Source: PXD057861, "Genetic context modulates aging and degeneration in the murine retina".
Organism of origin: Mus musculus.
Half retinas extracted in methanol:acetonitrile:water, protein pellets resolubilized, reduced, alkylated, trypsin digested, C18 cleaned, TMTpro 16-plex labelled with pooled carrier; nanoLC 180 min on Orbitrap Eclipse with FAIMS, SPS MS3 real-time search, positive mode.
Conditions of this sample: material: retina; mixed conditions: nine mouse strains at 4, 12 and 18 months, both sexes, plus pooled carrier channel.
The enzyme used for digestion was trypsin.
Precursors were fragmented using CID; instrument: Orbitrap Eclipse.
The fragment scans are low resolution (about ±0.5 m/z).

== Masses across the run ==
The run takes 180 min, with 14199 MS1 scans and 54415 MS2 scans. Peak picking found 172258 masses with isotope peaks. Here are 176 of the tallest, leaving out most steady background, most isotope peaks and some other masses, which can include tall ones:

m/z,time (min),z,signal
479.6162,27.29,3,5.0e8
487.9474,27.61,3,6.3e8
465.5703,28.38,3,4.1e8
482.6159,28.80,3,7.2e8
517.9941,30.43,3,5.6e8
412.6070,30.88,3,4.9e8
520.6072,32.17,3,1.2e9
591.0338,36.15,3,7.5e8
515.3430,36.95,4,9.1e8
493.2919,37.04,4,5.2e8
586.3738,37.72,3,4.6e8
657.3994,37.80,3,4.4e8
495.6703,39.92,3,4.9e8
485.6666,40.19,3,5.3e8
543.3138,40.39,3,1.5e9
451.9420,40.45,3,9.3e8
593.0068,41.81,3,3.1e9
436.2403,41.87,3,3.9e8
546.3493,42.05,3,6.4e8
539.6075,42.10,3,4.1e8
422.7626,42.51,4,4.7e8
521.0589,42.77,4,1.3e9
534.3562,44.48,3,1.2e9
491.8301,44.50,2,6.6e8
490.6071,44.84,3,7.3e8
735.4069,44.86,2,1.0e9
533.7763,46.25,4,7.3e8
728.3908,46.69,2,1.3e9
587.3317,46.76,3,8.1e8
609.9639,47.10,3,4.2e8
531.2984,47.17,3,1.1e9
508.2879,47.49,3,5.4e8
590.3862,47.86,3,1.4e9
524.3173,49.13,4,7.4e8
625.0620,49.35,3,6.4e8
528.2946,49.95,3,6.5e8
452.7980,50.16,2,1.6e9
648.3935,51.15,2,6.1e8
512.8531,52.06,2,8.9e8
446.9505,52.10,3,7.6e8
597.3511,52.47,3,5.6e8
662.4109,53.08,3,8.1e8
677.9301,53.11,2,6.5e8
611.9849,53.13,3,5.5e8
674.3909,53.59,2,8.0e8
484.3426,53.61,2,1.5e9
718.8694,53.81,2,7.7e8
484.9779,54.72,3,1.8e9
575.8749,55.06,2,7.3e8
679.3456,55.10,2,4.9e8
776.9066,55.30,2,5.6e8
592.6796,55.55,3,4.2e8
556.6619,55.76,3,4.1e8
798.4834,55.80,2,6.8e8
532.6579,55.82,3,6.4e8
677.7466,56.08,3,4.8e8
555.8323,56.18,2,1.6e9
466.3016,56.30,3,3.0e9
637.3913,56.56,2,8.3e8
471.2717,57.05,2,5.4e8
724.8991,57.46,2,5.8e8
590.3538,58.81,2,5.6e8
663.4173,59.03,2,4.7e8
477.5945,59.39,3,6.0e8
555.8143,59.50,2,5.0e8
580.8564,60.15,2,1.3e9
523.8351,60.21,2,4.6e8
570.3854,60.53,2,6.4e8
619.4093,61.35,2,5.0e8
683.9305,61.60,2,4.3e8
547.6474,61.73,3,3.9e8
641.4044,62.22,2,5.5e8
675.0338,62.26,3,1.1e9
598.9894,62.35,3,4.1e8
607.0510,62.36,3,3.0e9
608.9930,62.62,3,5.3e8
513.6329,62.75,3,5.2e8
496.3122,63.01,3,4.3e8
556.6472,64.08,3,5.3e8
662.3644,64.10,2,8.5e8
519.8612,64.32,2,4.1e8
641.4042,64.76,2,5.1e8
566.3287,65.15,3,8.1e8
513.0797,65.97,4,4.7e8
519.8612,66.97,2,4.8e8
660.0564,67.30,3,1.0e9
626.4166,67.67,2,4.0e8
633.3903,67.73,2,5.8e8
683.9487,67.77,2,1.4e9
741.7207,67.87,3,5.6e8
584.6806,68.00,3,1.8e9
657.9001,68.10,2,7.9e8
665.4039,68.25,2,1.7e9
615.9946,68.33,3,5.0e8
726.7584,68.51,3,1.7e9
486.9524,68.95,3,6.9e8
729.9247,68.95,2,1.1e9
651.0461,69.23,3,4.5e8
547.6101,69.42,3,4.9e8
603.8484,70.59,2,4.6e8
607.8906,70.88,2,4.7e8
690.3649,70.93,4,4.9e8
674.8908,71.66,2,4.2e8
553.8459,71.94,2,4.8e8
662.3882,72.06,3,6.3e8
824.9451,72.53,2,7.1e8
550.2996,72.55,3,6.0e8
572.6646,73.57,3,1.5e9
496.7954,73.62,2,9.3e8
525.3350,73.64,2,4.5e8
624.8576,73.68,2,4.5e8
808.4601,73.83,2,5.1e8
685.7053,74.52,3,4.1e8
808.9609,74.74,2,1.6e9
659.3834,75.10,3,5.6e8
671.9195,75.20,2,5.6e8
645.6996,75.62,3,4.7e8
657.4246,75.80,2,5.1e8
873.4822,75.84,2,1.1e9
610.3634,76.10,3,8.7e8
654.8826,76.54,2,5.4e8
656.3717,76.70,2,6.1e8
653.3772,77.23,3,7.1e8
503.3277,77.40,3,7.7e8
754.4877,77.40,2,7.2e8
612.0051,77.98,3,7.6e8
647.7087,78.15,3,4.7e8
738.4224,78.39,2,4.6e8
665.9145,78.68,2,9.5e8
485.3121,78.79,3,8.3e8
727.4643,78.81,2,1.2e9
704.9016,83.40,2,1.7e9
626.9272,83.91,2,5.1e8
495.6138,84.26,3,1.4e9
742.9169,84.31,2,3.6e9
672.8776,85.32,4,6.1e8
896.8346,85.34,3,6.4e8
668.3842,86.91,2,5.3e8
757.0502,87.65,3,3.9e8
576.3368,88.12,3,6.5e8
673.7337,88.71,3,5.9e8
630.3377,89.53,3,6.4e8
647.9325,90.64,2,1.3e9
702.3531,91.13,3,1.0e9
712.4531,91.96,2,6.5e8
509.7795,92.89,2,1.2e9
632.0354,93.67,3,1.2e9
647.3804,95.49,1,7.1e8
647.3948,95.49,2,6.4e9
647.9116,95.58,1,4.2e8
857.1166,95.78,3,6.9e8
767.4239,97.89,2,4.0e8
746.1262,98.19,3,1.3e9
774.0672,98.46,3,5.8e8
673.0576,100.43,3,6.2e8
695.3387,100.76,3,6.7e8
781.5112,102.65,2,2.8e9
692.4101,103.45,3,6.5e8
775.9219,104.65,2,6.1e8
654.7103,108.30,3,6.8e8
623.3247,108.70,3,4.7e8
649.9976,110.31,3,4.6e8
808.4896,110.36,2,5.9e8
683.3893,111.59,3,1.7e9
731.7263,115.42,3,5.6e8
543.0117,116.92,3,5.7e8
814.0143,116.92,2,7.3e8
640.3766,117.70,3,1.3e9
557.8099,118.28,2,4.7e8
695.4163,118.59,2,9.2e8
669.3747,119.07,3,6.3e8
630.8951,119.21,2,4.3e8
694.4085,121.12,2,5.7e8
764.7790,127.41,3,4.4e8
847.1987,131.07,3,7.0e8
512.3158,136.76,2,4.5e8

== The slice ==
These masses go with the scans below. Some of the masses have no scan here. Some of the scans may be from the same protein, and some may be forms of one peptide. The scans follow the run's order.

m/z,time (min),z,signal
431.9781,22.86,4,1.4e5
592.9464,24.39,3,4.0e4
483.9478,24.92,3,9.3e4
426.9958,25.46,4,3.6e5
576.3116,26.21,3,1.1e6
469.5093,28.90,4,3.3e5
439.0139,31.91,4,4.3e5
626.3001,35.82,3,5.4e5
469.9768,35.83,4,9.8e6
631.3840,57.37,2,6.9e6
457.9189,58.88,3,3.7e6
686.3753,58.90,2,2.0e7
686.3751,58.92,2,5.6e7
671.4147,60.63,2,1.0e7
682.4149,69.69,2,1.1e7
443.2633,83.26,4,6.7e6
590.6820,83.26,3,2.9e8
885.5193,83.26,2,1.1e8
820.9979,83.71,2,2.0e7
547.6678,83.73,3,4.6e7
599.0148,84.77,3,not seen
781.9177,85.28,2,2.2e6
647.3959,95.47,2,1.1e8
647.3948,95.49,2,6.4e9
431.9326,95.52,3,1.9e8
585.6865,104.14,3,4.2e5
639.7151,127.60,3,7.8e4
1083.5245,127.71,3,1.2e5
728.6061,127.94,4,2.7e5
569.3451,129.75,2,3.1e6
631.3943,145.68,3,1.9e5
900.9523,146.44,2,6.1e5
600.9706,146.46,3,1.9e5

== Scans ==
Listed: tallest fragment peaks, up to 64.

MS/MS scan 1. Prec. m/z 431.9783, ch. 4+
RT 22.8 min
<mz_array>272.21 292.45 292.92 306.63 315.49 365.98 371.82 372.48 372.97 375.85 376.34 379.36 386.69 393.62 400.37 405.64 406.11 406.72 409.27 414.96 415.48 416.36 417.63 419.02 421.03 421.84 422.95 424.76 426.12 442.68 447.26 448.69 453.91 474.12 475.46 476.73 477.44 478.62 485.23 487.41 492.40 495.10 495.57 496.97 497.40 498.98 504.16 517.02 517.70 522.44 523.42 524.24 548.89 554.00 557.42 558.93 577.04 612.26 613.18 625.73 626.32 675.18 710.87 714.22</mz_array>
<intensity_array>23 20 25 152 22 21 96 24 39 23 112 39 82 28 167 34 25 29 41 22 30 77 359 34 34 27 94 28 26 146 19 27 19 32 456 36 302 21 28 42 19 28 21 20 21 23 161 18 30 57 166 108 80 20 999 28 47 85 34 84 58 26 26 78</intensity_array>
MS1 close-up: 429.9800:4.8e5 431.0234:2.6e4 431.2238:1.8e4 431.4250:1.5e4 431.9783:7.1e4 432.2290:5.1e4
ID: [TMTpro]-AVHC[Carbamidomethyl]GQRPDQPR, 99%
From: Round spermatid basic protein 1-like (Rsbn1l, D3Z0K6)
What each peak is:
| m/z | ion |
|---|---|
| 557.42 | y9^2 or b7^2 |
| 475.46 | b2 |
| 417.63 | y10^3 |
| 477.44 | y8^2 |
| 400.37 | y3 |
| 306.63 | b3^2 or y5^2 |
| 442.68 | b9^3 |
| 376.34 | b1 |
| 612.26 | y5 or b3 |
| 625.73 | y10^2 |
| 386.69 | b4^2 |
| 272.21 | y2 |

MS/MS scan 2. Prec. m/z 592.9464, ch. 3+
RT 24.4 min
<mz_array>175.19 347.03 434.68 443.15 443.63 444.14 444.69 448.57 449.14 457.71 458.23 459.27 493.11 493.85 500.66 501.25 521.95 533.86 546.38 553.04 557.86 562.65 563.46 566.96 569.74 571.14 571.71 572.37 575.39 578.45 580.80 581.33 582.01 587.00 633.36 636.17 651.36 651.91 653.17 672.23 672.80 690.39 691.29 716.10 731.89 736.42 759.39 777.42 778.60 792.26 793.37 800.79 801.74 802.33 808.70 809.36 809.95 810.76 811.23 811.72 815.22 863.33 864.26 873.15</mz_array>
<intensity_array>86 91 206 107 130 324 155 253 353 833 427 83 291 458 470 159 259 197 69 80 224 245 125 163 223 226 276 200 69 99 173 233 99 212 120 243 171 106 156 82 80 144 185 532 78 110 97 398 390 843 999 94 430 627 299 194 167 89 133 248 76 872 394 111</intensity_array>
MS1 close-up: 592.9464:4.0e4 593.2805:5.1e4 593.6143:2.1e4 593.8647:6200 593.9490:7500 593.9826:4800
ID: [TMTpro]-EQAGSHAGVC[Carbamidomethyl]EGDR, 99%
From: Isoform 2 of SH2B adapter protein 1 (Sh2b1, Q91ZM2-2)
What each peak is:
| m/z | ion |
|---|---|
| 863.33 | y8 |
| 792.26 | y7 |
| 457.71 | b6^2 |
| 802.33 | b13^2 |
| 716.10 | b11^2 |
| 500.66 | y9^2 |
| 777.42 | b5 |
| 864.26 | y8 13C |
| 521.95 | b8^2 |
| 636.17 | y5 |
| 587.00 | p-H2O^3 |
| 651.36 | b10^2 |
| 690.39 | b4 |
| 633.36 | b3 |
| 759.39 | b5-H2O |
| 347.03 | y3 |
| 175.19 | y1 |
| 672.23 | y13^2 |

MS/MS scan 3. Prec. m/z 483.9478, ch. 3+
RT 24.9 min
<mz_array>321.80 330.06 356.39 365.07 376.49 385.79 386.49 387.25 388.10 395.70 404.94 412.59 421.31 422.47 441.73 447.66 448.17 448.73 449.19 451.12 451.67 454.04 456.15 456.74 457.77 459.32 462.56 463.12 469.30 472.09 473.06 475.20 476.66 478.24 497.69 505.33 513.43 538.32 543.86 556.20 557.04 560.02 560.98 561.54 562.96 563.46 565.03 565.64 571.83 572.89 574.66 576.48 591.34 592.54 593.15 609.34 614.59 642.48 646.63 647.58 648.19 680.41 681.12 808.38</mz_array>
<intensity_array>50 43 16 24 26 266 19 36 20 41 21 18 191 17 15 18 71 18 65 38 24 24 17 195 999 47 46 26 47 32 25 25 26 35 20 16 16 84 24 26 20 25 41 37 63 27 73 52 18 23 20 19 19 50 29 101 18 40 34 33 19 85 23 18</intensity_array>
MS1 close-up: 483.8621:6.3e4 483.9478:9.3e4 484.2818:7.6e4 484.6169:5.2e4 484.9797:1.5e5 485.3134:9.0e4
ID: [TMTpro]-AEHQAASK[TMTpro], 99%
From: Protein bassoon (Bsn, O88737)
What each peak is:
| m/z | ion |
|---|---|
| 385.79 | b4^2 |
| 456.74 | b6^2 |
| 421.31 | b5^2 |
| 609.34 | y3 |
| 680.41 | y4 |
| 538.32 | y2 |

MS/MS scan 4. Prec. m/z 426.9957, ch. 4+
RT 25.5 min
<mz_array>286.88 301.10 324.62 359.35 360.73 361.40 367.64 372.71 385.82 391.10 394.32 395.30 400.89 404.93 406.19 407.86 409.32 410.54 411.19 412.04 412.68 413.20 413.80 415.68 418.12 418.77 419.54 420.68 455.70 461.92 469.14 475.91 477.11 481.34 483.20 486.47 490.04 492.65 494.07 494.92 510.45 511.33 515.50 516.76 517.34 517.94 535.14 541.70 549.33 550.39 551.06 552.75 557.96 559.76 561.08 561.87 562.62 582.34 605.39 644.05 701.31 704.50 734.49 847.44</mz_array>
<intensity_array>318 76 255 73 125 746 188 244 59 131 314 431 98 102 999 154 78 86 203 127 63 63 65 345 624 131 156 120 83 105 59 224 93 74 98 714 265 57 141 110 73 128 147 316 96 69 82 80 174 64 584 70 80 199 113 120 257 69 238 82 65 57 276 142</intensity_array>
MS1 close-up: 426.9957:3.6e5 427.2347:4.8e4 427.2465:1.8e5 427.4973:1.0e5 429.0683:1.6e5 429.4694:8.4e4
ID: [TMTpro]-NGEELHGGK[TMTpro]R, 95%
From: Vacuolar protein sorting-associated protein 35 (Vps35, Q9EQH3)
What each peak is:
| m/z | ion |
|---|---|
| 361.40 | y4^2 |
| 486.47 | y6^2 |
| 551.06 | y7^2 |
| 286.88 | y5^3 |
| 734.49 | b4 |
| 605.39 | b3 |
| 847.44 | b5 |
| 644.05 | y9^2 |
| 704.50 | y4-NH3 |

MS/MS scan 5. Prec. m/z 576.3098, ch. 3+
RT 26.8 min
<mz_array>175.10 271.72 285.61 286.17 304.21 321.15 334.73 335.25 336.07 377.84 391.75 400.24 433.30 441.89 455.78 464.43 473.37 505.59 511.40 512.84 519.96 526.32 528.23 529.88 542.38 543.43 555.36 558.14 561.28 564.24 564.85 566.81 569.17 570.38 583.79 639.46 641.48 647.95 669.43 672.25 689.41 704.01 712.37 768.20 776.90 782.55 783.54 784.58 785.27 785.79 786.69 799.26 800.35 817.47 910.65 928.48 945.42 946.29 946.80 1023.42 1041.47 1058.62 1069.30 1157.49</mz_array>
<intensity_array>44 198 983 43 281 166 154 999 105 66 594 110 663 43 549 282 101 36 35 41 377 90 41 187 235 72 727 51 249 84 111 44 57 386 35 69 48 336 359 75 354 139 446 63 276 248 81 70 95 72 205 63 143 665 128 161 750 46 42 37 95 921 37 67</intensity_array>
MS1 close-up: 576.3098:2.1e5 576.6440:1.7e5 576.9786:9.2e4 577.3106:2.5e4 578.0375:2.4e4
ID: [TMTpro]-QHVLQQQQEER, 99%
From: Protein bassoon (Bsn, O88737)
What each peak is:
| m/z | ion |
|---|---|
| 335.25 | b3^2 |
| 285.61 | b2^2 |
| 1058.62 | y8 |
| 945.42 | y7 |
| 817.47 | y6 |
| 433.30 | b1 or y3 |
| 391.75 | b4^2 |
| 455.78 | b5^2 |
| 712.37 | b9^2 |
| 570.38 | b2 |
| 519.96 | b6^2 |
| 669.43 | b3 |
| 689.41 | y5 |
| 647.95 | y10^2 or b8^2 |
| 464.43 | y7-H2O^2 |
| 304.21 | y2 |
| 776.90 | b10^2 |
| 561.28 | y4 |
| 782.55 | b4 |
| 542.38 | a2 |
| 529.88 | y8^2 |
| 928.48 | y7-NH3 |
| 910.65 | b5 |
| 400.24 | y6-H2O^2 |
| 473.37 | y7^2 |
| 783.54 | b4 13C |
| 1157.49 | y9 |
| 641.48 | a3 |
| 946.29 | y7 13C |
| 175.10 | y1 |
| 583.79 | b7^2 |

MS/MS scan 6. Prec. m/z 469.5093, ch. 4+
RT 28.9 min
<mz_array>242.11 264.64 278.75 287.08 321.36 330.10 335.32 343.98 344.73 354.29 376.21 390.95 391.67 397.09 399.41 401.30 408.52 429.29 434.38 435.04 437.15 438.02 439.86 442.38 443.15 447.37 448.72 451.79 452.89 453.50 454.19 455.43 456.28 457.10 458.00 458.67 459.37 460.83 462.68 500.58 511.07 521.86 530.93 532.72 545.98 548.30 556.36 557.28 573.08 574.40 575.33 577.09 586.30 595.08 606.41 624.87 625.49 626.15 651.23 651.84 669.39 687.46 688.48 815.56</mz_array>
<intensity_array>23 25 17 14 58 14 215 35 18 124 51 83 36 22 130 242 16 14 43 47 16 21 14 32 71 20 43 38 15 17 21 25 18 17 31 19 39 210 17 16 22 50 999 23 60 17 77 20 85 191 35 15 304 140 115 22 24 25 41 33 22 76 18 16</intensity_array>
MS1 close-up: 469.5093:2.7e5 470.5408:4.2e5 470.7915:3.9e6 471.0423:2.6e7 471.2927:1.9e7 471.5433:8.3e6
ID: [TMTpro]-APTIQPQHSHEAVR, 98%
From: Protein FAM131B (Fam131b, Q3TY60)
What each peak is:
| m/z | ion |
|---|---|
| 530.93 | y9^2 |
| 574.40 | b3 |
| 595.08 | y10^2 |
| 354.29 | y9^3 |
| 556.36 | b3-H2O |
| 687.46 | b4 |
| 376.21 | b1 |
| 575.33 | b3 13C |
| 557.28 | b3-H2O 13C |
| 688.48 | b4 13C |

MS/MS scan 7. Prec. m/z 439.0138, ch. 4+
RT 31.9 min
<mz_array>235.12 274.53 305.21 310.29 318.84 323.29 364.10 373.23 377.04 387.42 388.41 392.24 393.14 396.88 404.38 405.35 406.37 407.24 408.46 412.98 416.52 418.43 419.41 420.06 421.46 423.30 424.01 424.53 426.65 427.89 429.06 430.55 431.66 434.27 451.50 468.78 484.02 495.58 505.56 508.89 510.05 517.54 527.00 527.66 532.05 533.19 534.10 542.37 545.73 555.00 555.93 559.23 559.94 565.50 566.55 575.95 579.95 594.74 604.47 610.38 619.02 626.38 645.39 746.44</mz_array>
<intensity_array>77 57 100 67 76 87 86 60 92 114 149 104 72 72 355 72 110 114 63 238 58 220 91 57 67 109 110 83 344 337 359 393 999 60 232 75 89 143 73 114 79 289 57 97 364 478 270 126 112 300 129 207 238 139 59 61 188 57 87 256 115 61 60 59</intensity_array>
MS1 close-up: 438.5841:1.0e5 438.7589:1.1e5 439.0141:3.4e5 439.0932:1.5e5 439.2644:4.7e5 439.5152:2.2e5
ID: [TMTpro]-VIQTHPHANK[TMTpro], 99%
From: Actin-histidine N-methyltransferase (Setd3, Q91WC0)
What each peak is:
| m/z | ion |
|---|---|
| 404.38 | b1 |
| 555.00 | y7^2 |
| 517.54 | b2 |
| 451.50 | y1 |
| 565.50 | y2 |
| 619.02 | y8^2 |
| 405.35 | b1 13C |
| 566.55 | y2 13C |

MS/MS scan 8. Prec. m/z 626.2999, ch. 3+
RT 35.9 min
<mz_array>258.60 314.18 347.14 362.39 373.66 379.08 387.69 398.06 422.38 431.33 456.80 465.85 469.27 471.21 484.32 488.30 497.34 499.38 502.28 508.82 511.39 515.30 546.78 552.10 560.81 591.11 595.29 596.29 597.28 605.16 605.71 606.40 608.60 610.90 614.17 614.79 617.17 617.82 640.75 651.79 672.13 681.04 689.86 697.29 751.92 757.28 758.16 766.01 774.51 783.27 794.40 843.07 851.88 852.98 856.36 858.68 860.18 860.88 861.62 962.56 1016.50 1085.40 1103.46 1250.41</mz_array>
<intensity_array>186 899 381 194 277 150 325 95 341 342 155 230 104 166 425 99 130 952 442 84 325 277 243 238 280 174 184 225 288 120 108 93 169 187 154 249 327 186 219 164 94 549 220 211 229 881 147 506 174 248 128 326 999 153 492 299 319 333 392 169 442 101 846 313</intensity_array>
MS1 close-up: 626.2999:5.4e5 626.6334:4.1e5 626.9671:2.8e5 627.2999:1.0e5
ID: [TMTpro]-GHQFSC[Carbamidomethyl]VC[Carbamidomethyl]LHGDR, 99%
From: ATP-dependent RNA helicase DDX1 (Ddx1, Q91VR5)
What each peak is:
| m/z | ion |
|---|---|
| 851.88 | b12^2 |
| 499.38 | b2 |
| 314.18 | b3^2 |
| 757.28 | y6 |
| 1103.46 | y9 |
| 766.01 | b10^2 |
| 856.36 | y7 |
| 502.28 | b6-H2O^2 |
| 1016.50 | y8 |
| 484.32 | y4 |
| 861.62 | b5 |
| 347.14 | y3 |
| 431.33 | b5^2 |
| 843.07 | b12-H2O^2 |
| 387.69 | b4^2 |
| 511.39 | b6^2 |
| 1250.41 | y10 |
| 597.28 | y5 |
| 560.81 | b7^2 |
| 689.86 | y11^2 |
| 640.75 | b8^2 |
| 697.29 | b9^2 |
| 362.39 | b1 |
| 774.51 | b4 |
| 471.21 | a2 |
| 379.08 | y6^2 |
| 758.16 | y6 13C |
| 794.40 | b11^2 |
| 508.82 | y8^2 |

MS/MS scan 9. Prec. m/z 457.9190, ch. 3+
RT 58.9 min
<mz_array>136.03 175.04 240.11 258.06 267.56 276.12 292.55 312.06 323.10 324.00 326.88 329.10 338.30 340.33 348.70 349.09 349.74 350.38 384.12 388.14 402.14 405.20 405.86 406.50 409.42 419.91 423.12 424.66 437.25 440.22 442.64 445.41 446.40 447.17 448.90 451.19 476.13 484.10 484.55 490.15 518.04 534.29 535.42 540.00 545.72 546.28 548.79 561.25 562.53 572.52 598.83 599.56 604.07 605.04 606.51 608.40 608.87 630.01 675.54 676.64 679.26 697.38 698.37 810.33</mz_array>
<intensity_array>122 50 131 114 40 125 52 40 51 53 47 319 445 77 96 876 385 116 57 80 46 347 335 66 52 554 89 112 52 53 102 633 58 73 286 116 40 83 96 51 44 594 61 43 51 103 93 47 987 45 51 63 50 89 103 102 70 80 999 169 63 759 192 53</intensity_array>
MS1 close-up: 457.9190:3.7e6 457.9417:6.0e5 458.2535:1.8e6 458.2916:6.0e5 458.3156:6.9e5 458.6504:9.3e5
ID: [TMTpro]-SGLIYEETR, 99%
From: Histone H4 (H4c1, P62806)
What each peak is:
| m/z | ion |
|---|---|
| 675.54 | b4 |
| 562.53 | b3 |
| 349.09 | y5^2 |
| 697.38 | y5 |
| 534.29 | y4 |
| 419.91 | b5^2 |
| 338.30 | b4^2 |
| 405.20 | y3 |
| 405.86 | y6^2 |
| 698.37 | y5 13C |
| 676.64 | b4 13C |
| 276.12 | y2 |
| 136.03 | imm(Y) |
| 484.55 | b6^2 |
| 548.79 | b7^2 |
| 599.56 | b8^2 |
| 535.42 | y4 13C |
| 810.33 | y6 |
| 175.04 | y1 |

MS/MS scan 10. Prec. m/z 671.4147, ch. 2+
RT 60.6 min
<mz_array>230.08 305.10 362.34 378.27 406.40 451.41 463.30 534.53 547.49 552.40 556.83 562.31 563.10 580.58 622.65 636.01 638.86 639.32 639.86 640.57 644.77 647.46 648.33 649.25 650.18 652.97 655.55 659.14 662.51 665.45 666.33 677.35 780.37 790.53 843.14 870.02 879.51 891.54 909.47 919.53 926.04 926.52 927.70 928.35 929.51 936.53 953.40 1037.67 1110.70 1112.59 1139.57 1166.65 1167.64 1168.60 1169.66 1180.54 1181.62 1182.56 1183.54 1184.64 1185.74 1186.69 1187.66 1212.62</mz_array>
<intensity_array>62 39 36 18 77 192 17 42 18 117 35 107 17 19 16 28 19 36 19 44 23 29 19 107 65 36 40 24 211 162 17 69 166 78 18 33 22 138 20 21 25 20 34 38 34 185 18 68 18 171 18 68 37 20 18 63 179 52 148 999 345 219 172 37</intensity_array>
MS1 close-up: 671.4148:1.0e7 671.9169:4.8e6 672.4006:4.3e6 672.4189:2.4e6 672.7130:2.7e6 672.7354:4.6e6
ID: [TMTpro]-TGVSLEK[TMTpro], 95%
From: DENN domain-containing protein 5A (Dennd5a, Q6PAL8)
What each peak is:
| m/z | ion |
|---|---|
| 662.51 | p-H2O^2 |
| 451.41 | y1 |
| 936.53 | y6 |
| 780.37 | y4 |
| 891.54 | b6 |
| 649.25 | b4 |
| 562.31 | b3 |
| 406.40 | b1 |
| 879.51 | y5 |
| 919.53 | y6-NH3 |

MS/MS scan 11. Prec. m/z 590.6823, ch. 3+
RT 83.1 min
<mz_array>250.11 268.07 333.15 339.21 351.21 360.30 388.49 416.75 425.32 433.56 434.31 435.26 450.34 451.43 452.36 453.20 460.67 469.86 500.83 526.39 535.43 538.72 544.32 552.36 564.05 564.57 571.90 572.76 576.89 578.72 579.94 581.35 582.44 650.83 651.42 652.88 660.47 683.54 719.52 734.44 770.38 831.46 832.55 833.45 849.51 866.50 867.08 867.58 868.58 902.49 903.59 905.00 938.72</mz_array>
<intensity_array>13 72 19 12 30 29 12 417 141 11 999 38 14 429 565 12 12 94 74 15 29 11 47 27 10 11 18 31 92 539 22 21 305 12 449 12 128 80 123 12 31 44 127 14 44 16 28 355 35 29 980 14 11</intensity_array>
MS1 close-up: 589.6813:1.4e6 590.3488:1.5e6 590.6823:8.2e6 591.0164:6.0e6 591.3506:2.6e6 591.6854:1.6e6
ID: [TMTpro]-EITALAPSTMK[TMTpro], 99%
From: Actin, cytoplasmic 2 (Actg1, P63260) (or a close relative)
What each peak is:
| m/z | ion |
|---|---|
| 434.31 | b1 or y5^2 |
| 903.59 | b6 |
| 452.36 | b6^2 |
| 651.42 | b10-H2O^2 |
| 451.43 | y1 |
| 416.75 | b5^2 |
| 867.58 | y5 |
| 582.44 | y2 |
| 425.32 | y5-H2O^2 |
| 832.55 | b5 |
| 719.52 | b4 |
| 469.86 | y6^2 |
| 683.54 | y3 |
| 500.83 | b7^2 |
| 544.32 | b8^2 |
| 849.51 | y5-H2O |
| 868.58 | y5 13C |
| 770.38 | y4 |
| 535.43 | b8-H2O^2 |
| 360.30 | b4^2 |
| 833.45 | b5 13C |

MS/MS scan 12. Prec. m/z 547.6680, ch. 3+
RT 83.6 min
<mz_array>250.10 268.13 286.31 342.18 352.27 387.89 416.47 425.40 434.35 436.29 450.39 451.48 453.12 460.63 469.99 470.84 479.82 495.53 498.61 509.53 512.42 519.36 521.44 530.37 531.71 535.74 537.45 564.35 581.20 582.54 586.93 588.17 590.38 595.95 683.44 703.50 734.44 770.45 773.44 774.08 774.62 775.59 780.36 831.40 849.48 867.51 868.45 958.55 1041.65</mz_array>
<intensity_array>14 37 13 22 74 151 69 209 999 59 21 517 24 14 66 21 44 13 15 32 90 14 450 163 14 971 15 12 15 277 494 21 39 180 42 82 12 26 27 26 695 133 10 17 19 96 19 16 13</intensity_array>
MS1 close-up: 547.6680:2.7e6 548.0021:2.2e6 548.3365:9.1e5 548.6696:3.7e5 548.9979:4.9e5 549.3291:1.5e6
Relative to scan 11, the neutral mass is about 129.04 Da lighter. Shared peaks include that scan's y1, y2, y3, y4, y5 and y6^2. Moved by the same mass, divided by the ion's charge: that scan's b4 to 590.38 (b3 here), b5 to 703.50 (b4 here), b5^2 to 352.27 (b4^2 here), b6 to 774.62 (b5 here), b6^2 to 387.89 (b5^2 here).
ID: [TMTpro]-ITALAPSTMK[TMTpro], 99%
From: Actin, cytoplasmic 2 (Actg1, P63260) (or a close relative)
What each peak is:
| m/z | ion |
|---|---|
| 434.35 | y5^2 |
| 774.62 | b5 |
| 451.48 | y1 |
| 586.93 | b9-H2O^2 |
| 521.44 | b8-H2O^2 |
| 582.54 | y2 |
| 425.40 | y5-H2O^2 |
| 595.95 | b9^2 |
| 530.37 | b8^2 |
| 387.89 | b5^2 |
| 775.59 | b5 13C |
| 867.51 | y5 |
| 703.50 | b4 |
| 352.27 | b4^2 |
| 469.99 | y6^2 |
| 436.29 | b6^2 |
| 479.82 | b7^2 |
| 683.44 | y3 |
| 590.38 | b3 |
| 770.45 | y4 |
| 342.18 | y3^2 |
| 868.45 | y5 13C |
| 519.36 | b2 |

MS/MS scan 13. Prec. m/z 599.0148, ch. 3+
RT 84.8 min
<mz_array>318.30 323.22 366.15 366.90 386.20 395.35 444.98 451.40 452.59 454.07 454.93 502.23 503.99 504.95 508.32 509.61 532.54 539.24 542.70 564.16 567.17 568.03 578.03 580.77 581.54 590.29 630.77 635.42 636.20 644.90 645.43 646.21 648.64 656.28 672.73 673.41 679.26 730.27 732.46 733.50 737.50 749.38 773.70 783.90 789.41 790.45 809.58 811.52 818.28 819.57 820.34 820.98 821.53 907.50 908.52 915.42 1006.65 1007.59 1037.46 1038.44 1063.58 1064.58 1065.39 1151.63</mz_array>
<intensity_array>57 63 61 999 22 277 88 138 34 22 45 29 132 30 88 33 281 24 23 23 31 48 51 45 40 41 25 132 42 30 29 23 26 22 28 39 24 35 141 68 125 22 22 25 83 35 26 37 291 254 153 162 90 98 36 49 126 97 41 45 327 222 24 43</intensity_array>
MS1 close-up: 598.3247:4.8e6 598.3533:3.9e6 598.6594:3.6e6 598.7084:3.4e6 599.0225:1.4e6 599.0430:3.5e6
ID: [TMTpro]-C[Carbamidomethyl]LTIDVGPPSK[TMTpro], 99%
From: Spliceosome associated factor 3, U4/U6 recycling protein (Sart3, Q9JLI8)
What each peak is:
| m/z | ion |
|---|---|
| 366.90 | y4^2 |
| 1063.58 | b7 |
| 532.54 | b7^2 |
| 395.35 | y5^2 |
| 1064.58 | b7 13C |
| 732.46 | y4 |
| 451.40 | y1 |
| 635.42 | y3 |
| 503.99 | b6^2 |
| 1006.65 | b6 |
| 907.50 | b5 |
| 1007.59 | b6 13C |
| 444.98 | y6^2 |
| 789.41 | y5 |
| 733.50 | y4 13C |
| 908.52 | b5 13C |
| 790.45 | y5 13C |
| 452.59 | y1 13C |
| 502.23 | y7^2 |

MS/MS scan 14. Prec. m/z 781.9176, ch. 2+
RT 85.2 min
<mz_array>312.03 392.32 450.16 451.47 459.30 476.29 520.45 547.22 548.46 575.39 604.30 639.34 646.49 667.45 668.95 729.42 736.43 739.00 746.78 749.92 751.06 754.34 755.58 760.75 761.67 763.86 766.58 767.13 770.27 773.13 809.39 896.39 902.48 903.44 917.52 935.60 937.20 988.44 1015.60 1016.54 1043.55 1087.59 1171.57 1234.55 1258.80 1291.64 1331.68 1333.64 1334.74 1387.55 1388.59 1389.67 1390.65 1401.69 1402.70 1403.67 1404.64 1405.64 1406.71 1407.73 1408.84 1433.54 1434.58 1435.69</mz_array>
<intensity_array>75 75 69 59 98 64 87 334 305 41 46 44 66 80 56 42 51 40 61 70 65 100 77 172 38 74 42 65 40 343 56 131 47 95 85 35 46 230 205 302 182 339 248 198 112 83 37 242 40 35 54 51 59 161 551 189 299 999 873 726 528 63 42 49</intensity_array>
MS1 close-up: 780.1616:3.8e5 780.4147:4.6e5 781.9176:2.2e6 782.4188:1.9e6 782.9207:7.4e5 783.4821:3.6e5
ID: [TMTpro]-SQFSYAVFGPR, 99%
From: Immunoglobulin superfamily member 8 (Igsf8, Q8R366)
What each peak is:
| m/z | ion |
|---|---|
| 773.13 | p-H2O^2 |
| 1087.59 | b7 |
| 1171.57 | y10 |
| 988.44 | b6 |
| 1234.55 | b8 |
| 1043.55 | y9 |
| 896.39 | y8 |
| 754.34 | b4 |
| 520.45 | b2 |
| 917.52 | b5 |
| 1291.64 | b9 |
| 667.45 | b3 |
| 392.32 | b1 |
| 312.03 | y3-NH3 |
| 476.29 | y4 |
| 809.39 | y7 |
| 1388.59 | b10 |
| 736.43 | b4-H2O |
| 1389.67 | b10 13C |
| 639.34 | a3 |
| 575.39 | y5 |

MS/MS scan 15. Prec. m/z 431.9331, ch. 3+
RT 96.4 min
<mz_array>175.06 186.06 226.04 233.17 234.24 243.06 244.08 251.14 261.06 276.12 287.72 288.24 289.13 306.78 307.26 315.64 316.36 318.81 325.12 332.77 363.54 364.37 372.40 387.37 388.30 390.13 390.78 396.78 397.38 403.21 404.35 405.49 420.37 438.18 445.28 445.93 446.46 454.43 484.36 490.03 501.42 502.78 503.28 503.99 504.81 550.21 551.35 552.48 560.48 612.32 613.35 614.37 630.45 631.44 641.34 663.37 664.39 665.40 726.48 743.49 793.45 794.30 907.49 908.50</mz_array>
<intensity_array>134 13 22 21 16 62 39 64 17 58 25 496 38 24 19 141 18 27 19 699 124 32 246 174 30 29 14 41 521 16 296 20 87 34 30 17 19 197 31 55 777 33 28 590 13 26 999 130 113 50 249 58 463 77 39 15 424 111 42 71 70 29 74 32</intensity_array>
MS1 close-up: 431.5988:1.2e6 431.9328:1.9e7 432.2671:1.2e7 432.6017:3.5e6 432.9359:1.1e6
ID: [TMTpro]-VFLENVIR, 99%
From: Histone H4 (H4c1, P62806)
What each peak is:
| m/z | ion |
|---|---|
| 551.35 | b2 |
| 501.42 | y4 |
| 332.77 | b3^2 |
| 503.99 | b6^2 |
| 397.38 | b4^2 |
| 288.24 | y2 |
| 630.45 | y5 |
| 664.39 | b3 |
| 404.35 | b1 |
| 613.35 | y5-NH3 |
| 372.40 | y6^2 |
| 454.43 | b5^2 |
| 387.37 | y3 |
| 315.64 | y5^2 |
| 175.06 | y1 |
| 552.48 | b2 13C |
| 363.54 | y6-H2O^2 |
| 560.48 | b7^2 |
| 665.40 | b3 13C |
| 631.44 | y5 13C |
| 907.49 | b5 |
| 743.49 | y6 |
| 793.45 | b4 |
| 251.14 | y4^2 |
| 614.37 | y5-NH3 13C |
| 908.50 | b5 13C |
| 794.30 | b4 13C |
| 405.49 | b1 13C |

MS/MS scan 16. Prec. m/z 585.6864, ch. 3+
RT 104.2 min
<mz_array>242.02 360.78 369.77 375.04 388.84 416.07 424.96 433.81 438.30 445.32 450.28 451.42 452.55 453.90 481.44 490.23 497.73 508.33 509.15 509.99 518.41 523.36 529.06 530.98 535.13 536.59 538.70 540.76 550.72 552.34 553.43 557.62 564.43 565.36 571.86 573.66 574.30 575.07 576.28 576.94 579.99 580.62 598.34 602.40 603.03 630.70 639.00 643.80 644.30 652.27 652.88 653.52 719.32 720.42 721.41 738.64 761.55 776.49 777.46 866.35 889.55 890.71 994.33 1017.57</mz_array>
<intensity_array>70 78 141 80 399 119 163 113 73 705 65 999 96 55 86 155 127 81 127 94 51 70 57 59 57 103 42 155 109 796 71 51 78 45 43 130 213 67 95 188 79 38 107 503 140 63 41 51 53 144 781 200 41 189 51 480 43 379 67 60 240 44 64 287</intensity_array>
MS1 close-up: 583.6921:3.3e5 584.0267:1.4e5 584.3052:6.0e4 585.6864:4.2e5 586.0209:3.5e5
ID: [TMTpro]-FQPVLQWTK[TMTpro], 99%
From: MHC class II regulatory factor RFX1 (Rfx1, P48377)
What each peak is:
| m/z | ion |
|---|---|
| 451.42 | y1 |
| 552.34 | y2 |
| 445.32 | b5^2 |
| 602.40 | b7^2 |
| 738.64 | y3 |
| 388.84 | b4^2 |
| 776.49 | b4 |
| 1017.57 | b6 |
| 889.55 | b5 |
| 720.42 | y3-H2O |
| 424.96 | y4-H2O^2 |
| 490.23 | y5^2 |
| 652.27 | y8^2 |
| 369.77 | y3^2 |
| 433.81 | y4^2 |
| 452.55 | y1 13C |
| 481.44 | y5-H2O^2 |
| 553.43 | y2 13C |
| 777.46 | b4 13C |
| 890.71 | b5 13C |

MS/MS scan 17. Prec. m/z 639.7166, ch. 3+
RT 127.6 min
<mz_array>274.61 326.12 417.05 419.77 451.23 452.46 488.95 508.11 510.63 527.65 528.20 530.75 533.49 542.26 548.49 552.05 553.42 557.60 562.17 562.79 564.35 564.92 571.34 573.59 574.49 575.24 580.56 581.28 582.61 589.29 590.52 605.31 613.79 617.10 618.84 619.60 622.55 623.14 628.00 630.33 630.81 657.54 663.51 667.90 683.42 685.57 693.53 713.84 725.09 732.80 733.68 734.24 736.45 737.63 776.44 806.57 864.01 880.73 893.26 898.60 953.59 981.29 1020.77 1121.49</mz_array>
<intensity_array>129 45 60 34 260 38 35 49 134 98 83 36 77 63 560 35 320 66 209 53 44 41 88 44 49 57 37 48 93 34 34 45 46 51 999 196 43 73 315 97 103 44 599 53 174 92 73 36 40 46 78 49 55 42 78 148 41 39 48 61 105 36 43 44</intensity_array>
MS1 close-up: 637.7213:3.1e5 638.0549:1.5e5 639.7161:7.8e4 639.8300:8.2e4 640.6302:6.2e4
ID: [TMTpro]-LQFIFTSIDPK[TMTpro], 99%
From: Kinetochore protein Spc25 (Spc25, Q3UA16)
What each peak is:
| m/z | ion |
|---|---|
| 618.84 | b8-H2O^2 |
| 663.51 | y3 |
| 548.49 | y2 |
| 628.00 | b8^2 |
| 451.23 | y1 |
| 806.57 | b4 |
| 274.61 | y2^2 |
| 953.59 | b5 |
| 527.65 | b6^2 |
| 685.57 | b9^2 |
| 571.34 | b7^2 |
| 776.44 | y4 |
| 693.53 | b3 |

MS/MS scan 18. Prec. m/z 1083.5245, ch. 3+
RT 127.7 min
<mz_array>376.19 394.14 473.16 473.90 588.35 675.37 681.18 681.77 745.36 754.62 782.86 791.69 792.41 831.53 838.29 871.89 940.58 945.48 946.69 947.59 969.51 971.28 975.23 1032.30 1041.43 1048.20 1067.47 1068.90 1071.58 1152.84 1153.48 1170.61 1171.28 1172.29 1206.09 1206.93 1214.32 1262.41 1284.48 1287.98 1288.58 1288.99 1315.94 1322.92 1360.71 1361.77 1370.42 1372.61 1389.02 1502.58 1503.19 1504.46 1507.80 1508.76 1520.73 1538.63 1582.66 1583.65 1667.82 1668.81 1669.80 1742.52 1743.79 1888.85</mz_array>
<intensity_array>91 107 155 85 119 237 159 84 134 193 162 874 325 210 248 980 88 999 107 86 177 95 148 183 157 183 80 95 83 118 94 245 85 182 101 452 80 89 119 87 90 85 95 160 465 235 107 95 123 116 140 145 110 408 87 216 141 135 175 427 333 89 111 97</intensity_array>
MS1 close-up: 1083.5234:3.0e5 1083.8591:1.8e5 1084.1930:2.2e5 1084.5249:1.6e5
ID: [TMTpro]-ALVGWNSGDGVFC[Carbamidomethyl]PGGSISNMYAMNLAR, 99%
From: Cysteine sulfinic acid decarboxylase (Csad, Q9DBE0)
What each peak is:
| m/z | ion |
|---|---|
| 871.89 | y16^2 |
| 791.69 | y15^2 |
| 1360.71 | b11 |
| 838.29 | y7 |
| 1170.61 | y10 |
| 675.37 | y6 |
| 1361.77 | b11 13C |
| 831.53 | b5 |
| 969.51 | y8 |
| 1667.82 | b13 |
| 473.16 | y4 |
| 1389.02 | b24^2 |
| 588.35 | b3 |
| 1152.84 | y22^2 |
| 1502.58 | b26^2 |
| 1507.80 | b12 |
| 1206.09 | b21^2 |
| 1888.85 | y17 |
| 1153.48 | y10-NH3 |
| 376.19 | b1 |
| 1287.98 | b22^2 |
| 1071.58 | b8-H2O or y20-H2O^2 |

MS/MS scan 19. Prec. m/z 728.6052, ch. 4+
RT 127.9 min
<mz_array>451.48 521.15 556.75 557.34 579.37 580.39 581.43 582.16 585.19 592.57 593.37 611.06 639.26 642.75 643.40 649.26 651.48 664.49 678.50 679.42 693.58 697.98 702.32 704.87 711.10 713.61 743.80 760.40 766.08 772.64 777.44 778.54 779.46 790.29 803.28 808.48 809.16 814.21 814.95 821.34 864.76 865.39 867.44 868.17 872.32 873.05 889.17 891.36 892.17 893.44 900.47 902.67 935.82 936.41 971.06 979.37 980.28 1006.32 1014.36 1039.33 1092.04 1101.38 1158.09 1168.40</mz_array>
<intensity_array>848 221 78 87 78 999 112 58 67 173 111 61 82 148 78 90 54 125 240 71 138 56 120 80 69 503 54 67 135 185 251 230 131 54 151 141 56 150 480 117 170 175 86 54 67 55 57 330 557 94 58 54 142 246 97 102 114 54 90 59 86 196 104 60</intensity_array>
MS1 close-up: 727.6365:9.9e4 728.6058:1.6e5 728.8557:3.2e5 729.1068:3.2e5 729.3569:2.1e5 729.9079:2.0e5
ID: unknown

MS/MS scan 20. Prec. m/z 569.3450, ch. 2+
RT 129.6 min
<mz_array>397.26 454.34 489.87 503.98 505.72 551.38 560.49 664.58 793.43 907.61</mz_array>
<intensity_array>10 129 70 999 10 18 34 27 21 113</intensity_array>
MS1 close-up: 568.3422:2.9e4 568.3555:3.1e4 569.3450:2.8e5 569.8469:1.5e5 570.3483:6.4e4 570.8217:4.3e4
Relative to scan 15, the neutral mass is about 156.10 Da lighter. Recurring here: that scan's b2, b3, b4 and b5.
ID: [TMTpro]-VFLENVI, 90%
From: Histone H4 (H4c1, P62806)
What each peak is:
| m/z | ion |
|---|---|
| 907.61 | b5 |
| 560.49 | p-H2O^2 |
| 664.58 | b3 |
| 793.43 | b4 |
| 551.38 | b2 |

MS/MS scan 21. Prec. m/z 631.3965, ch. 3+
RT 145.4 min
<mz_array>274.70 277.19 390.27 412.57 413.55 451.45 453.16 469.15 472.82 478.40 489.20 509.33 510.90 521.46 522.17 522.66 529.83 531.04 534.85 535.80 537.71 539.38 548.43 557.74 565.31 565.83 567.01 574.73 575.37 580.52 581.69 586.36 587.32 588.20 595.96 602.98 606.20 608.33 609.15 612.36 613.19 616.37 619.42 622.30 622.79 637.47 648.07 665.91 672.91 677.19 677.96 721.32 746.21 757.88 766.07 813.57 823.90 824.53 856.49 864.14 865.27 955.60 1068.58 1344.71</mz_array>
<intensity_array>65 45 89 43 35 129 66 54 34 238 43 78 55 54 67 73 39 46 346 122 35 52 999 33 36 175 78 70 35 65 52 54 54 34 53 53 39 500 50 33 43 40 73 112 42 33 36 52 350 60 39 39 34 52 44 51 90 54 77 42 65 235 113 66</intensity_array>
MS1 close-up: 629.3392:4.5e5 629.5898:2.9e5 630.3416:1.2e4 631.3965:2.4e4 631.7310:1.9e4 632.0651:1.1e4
ID: [TMTpro]-LLDPLVLFEPK[TMTpro], 99%
From: BLOC-2 complex member HPS5 (Hps5, P59438)
What each peak is:
| m/z | ion |
|---|---|
| 548.43 | y2 |
| 608.33 | b8^2 |
| 672.91 | b9^2 |
| 534.85 | b7^2 |
| 478.40 | b6^2 |
| 955.60 | b6 |
| 451.45 | y1 |
| 1068.58 | b7 |
| 390.27 | a1 |
| 856.49 | b5 |
| 824.53 | y4 |
| 575.37 | y7^2 |

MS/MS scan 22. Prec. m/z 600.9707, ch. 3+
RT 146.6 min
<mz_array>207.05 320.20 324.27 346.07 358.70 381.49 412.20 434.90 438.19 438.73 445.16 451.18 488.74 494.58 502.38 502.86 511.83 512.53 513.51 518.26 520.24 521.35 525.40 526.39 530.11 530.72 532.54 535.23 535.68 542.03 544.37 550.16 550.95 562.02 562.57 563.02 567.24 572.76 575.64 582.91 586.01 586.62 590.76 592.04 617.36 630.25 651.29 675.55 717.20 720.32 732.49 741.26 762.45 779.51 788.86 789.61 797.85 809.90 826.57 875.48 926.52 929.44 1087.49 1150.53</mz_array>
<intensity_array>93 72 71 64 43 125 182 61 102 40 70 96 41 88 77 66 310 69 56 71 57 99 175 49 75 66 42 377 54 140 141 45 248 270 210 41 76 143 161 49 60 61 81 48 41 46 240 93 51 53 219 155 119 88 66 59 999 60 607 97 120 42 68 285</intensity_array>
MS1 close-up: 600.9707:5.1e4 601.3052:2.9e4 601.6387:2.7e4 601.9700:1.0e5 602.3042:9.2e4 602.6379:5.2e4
ID: [TMTpro]-C[Carbamidomethyl]PEALFQPSFLGM, 90%
From: Actin, cytoplasmic 2 (Actg1, P63260) (or a close relative)
What each peak is:
| m/z | ion |
|---|---|
| 797.85 | b11^2 |
| 826.57 | b12^2 |
| 511.83 | b6^2 |
| 1150.53 | b7 |
| 651.29 | y6 |
| 732.49 | b10-H2O^2 |
| 575.64 | b7^2 |
| 741.26 | b10^2 |
| 544.37 | b2-H2O |
| 926.52 | y8 |
| 762.45 | b4 |
| 438.19 | b5^2 |
| 875.48 | b5 |
| 207.05 | y2 |
| 779.51 | y7 |
| 320.20 | y3 |
| 502.86 | b6-H2O^2 |

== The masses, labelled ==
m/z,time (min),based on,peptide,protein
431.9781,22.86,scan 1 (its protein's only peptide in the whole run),[TMTpro]-AVHC[Carbamidomethyl]GQRPDQPR,Rsbn1l (rests on one peptide)
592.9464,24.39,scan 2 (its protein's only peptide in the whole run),[TMTpro]-EQAGSHAGVC[Carbamidomethyl]EGDR,Sh2b1 (rests on one peptide)
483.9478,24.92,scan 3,[TMTpro]-AEHQAASK[TMTpro],Bsn
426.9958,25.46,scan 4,[TMTpro]-NGEELHGGK[TMTpro]R,Vps35
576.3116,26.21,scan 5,[TMTpro]-QHVLQQQQEER,Bsn
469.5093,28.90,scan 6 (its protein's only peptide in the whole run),[TMTpro]-APTIQPQHSHEAVR,Fam131b (rests on one peptide)
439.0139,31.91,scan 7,[TMTpro]-VIQTHPHANK[TMTpro],Setd3
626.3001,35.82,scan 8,[TMTpro]-GHQFSC[Carbamidomethyl]VC[Carbamidomethyl]LHGDR,Ddx1
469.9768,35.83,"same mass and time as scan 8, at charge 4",[TMTpro]-GHQFSC[Carbamidomethyl]VC[Carbamidomethyl]LHGDR,Ddx1
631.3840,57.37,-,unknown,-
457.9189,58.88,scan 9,[TMTpro]-SGLIYEETR,H4c1
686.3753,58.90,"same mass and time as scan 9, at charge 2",[TMTpro]-SGLIYEETR,H4c1
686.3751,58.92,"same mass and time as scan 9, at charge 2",[TMTpro]-SGLIYEETR,H4c1
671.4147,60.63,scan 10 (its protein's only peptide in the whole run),[TMTpro]-TGVSLEK[TMTpro],Dennd5a (rests on one peptide)
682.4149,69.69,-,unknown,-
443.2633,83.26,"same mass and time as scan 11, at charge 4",[TMTpro]-EITALAPSTMK[TMTpro],Actg1 (or a close relative)
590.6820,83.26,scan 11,[TMTpro]-EITALAPSTMK[TMTpro],Actg1 (or a close relative)
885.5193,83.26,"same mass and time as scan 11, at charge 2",[TMTpro]-EITALAPSTMK[TMTpro],Actg1 (or a close relative)
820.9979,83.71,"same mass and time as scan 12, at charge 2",[TMTpro]-ITALAPSTMK[TMTpro],Actg1 (or a close relative)
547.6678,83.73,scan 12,[TMTpro]-ITALAPSTMK[TMTpro],Actg1 (or a close relative)
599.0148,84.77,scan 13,[TMTpro]-C[Carbamidomethyl]LTIDVGPPSK[TMTpro],Sart3
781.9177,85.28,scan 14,[TMTpro]-SQFSYAVFGPR,Igsf8
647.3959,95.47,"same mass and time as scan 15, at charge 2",[TMTpro]-VFLENVIR,H4c1
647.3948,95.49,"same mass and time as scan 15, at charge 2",[TMTpro]-VFLENVIR,H4c1
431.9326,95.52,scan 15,[TMTpro]-VFLENVIR,H4c1
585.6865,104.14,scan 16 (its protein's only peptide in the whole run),[TMTpro]-FQPVLQWTK[TMTpro],Rfx1 (rests on one peptide)
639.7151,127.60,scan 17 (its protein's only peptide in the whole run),[TMTpro]-LQFIFTSIDPK[TMTpro],Spc25 (rests on one peptide)
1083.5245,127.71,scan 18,[TMTpro]-ALVGWNSGDGVFC[Carbamidomethyl]PGGSISNMYAMNLAR,Csad
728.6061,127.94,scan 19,unknown,-
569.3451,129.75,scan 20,[TMTpro]-VFLENVI,H4c1
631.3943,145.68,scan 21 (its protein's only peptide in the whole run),[TMTpro]-LLDPLVLFEPK[TMTpro],Hps5 (rests on one peptide)
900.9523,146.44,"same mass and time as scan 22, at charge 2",[TMTpro]-C[Carbamidomethyl]PEALFQPSFLGM,Actg1 (or a close relative)
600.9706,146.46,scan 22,[TMTpro]-C[Carbamidomethyl]PEALFQPSFLGM,Actg1 (or a close relative)

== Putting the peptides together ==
- Scans 3 and 5: 2 peptides of Protein bassoon (Bsn, O88737). These scans cover residues 441-448 and 2432-2442 of its 3942 residues.
- Scans 9, 15 and 20: 3 peptides of Histone H4 (H4c1, P62806). These scans cover residues 48-56 and 61-68 of its 103 residues.
- Scans 11, 12 and 22: 3 peptides of Actin, cytoplasmic 2 (Actg1, P63260). These scans cover residues 257-269 and 316-326 of its 375 residues. Each could also come from a close relative.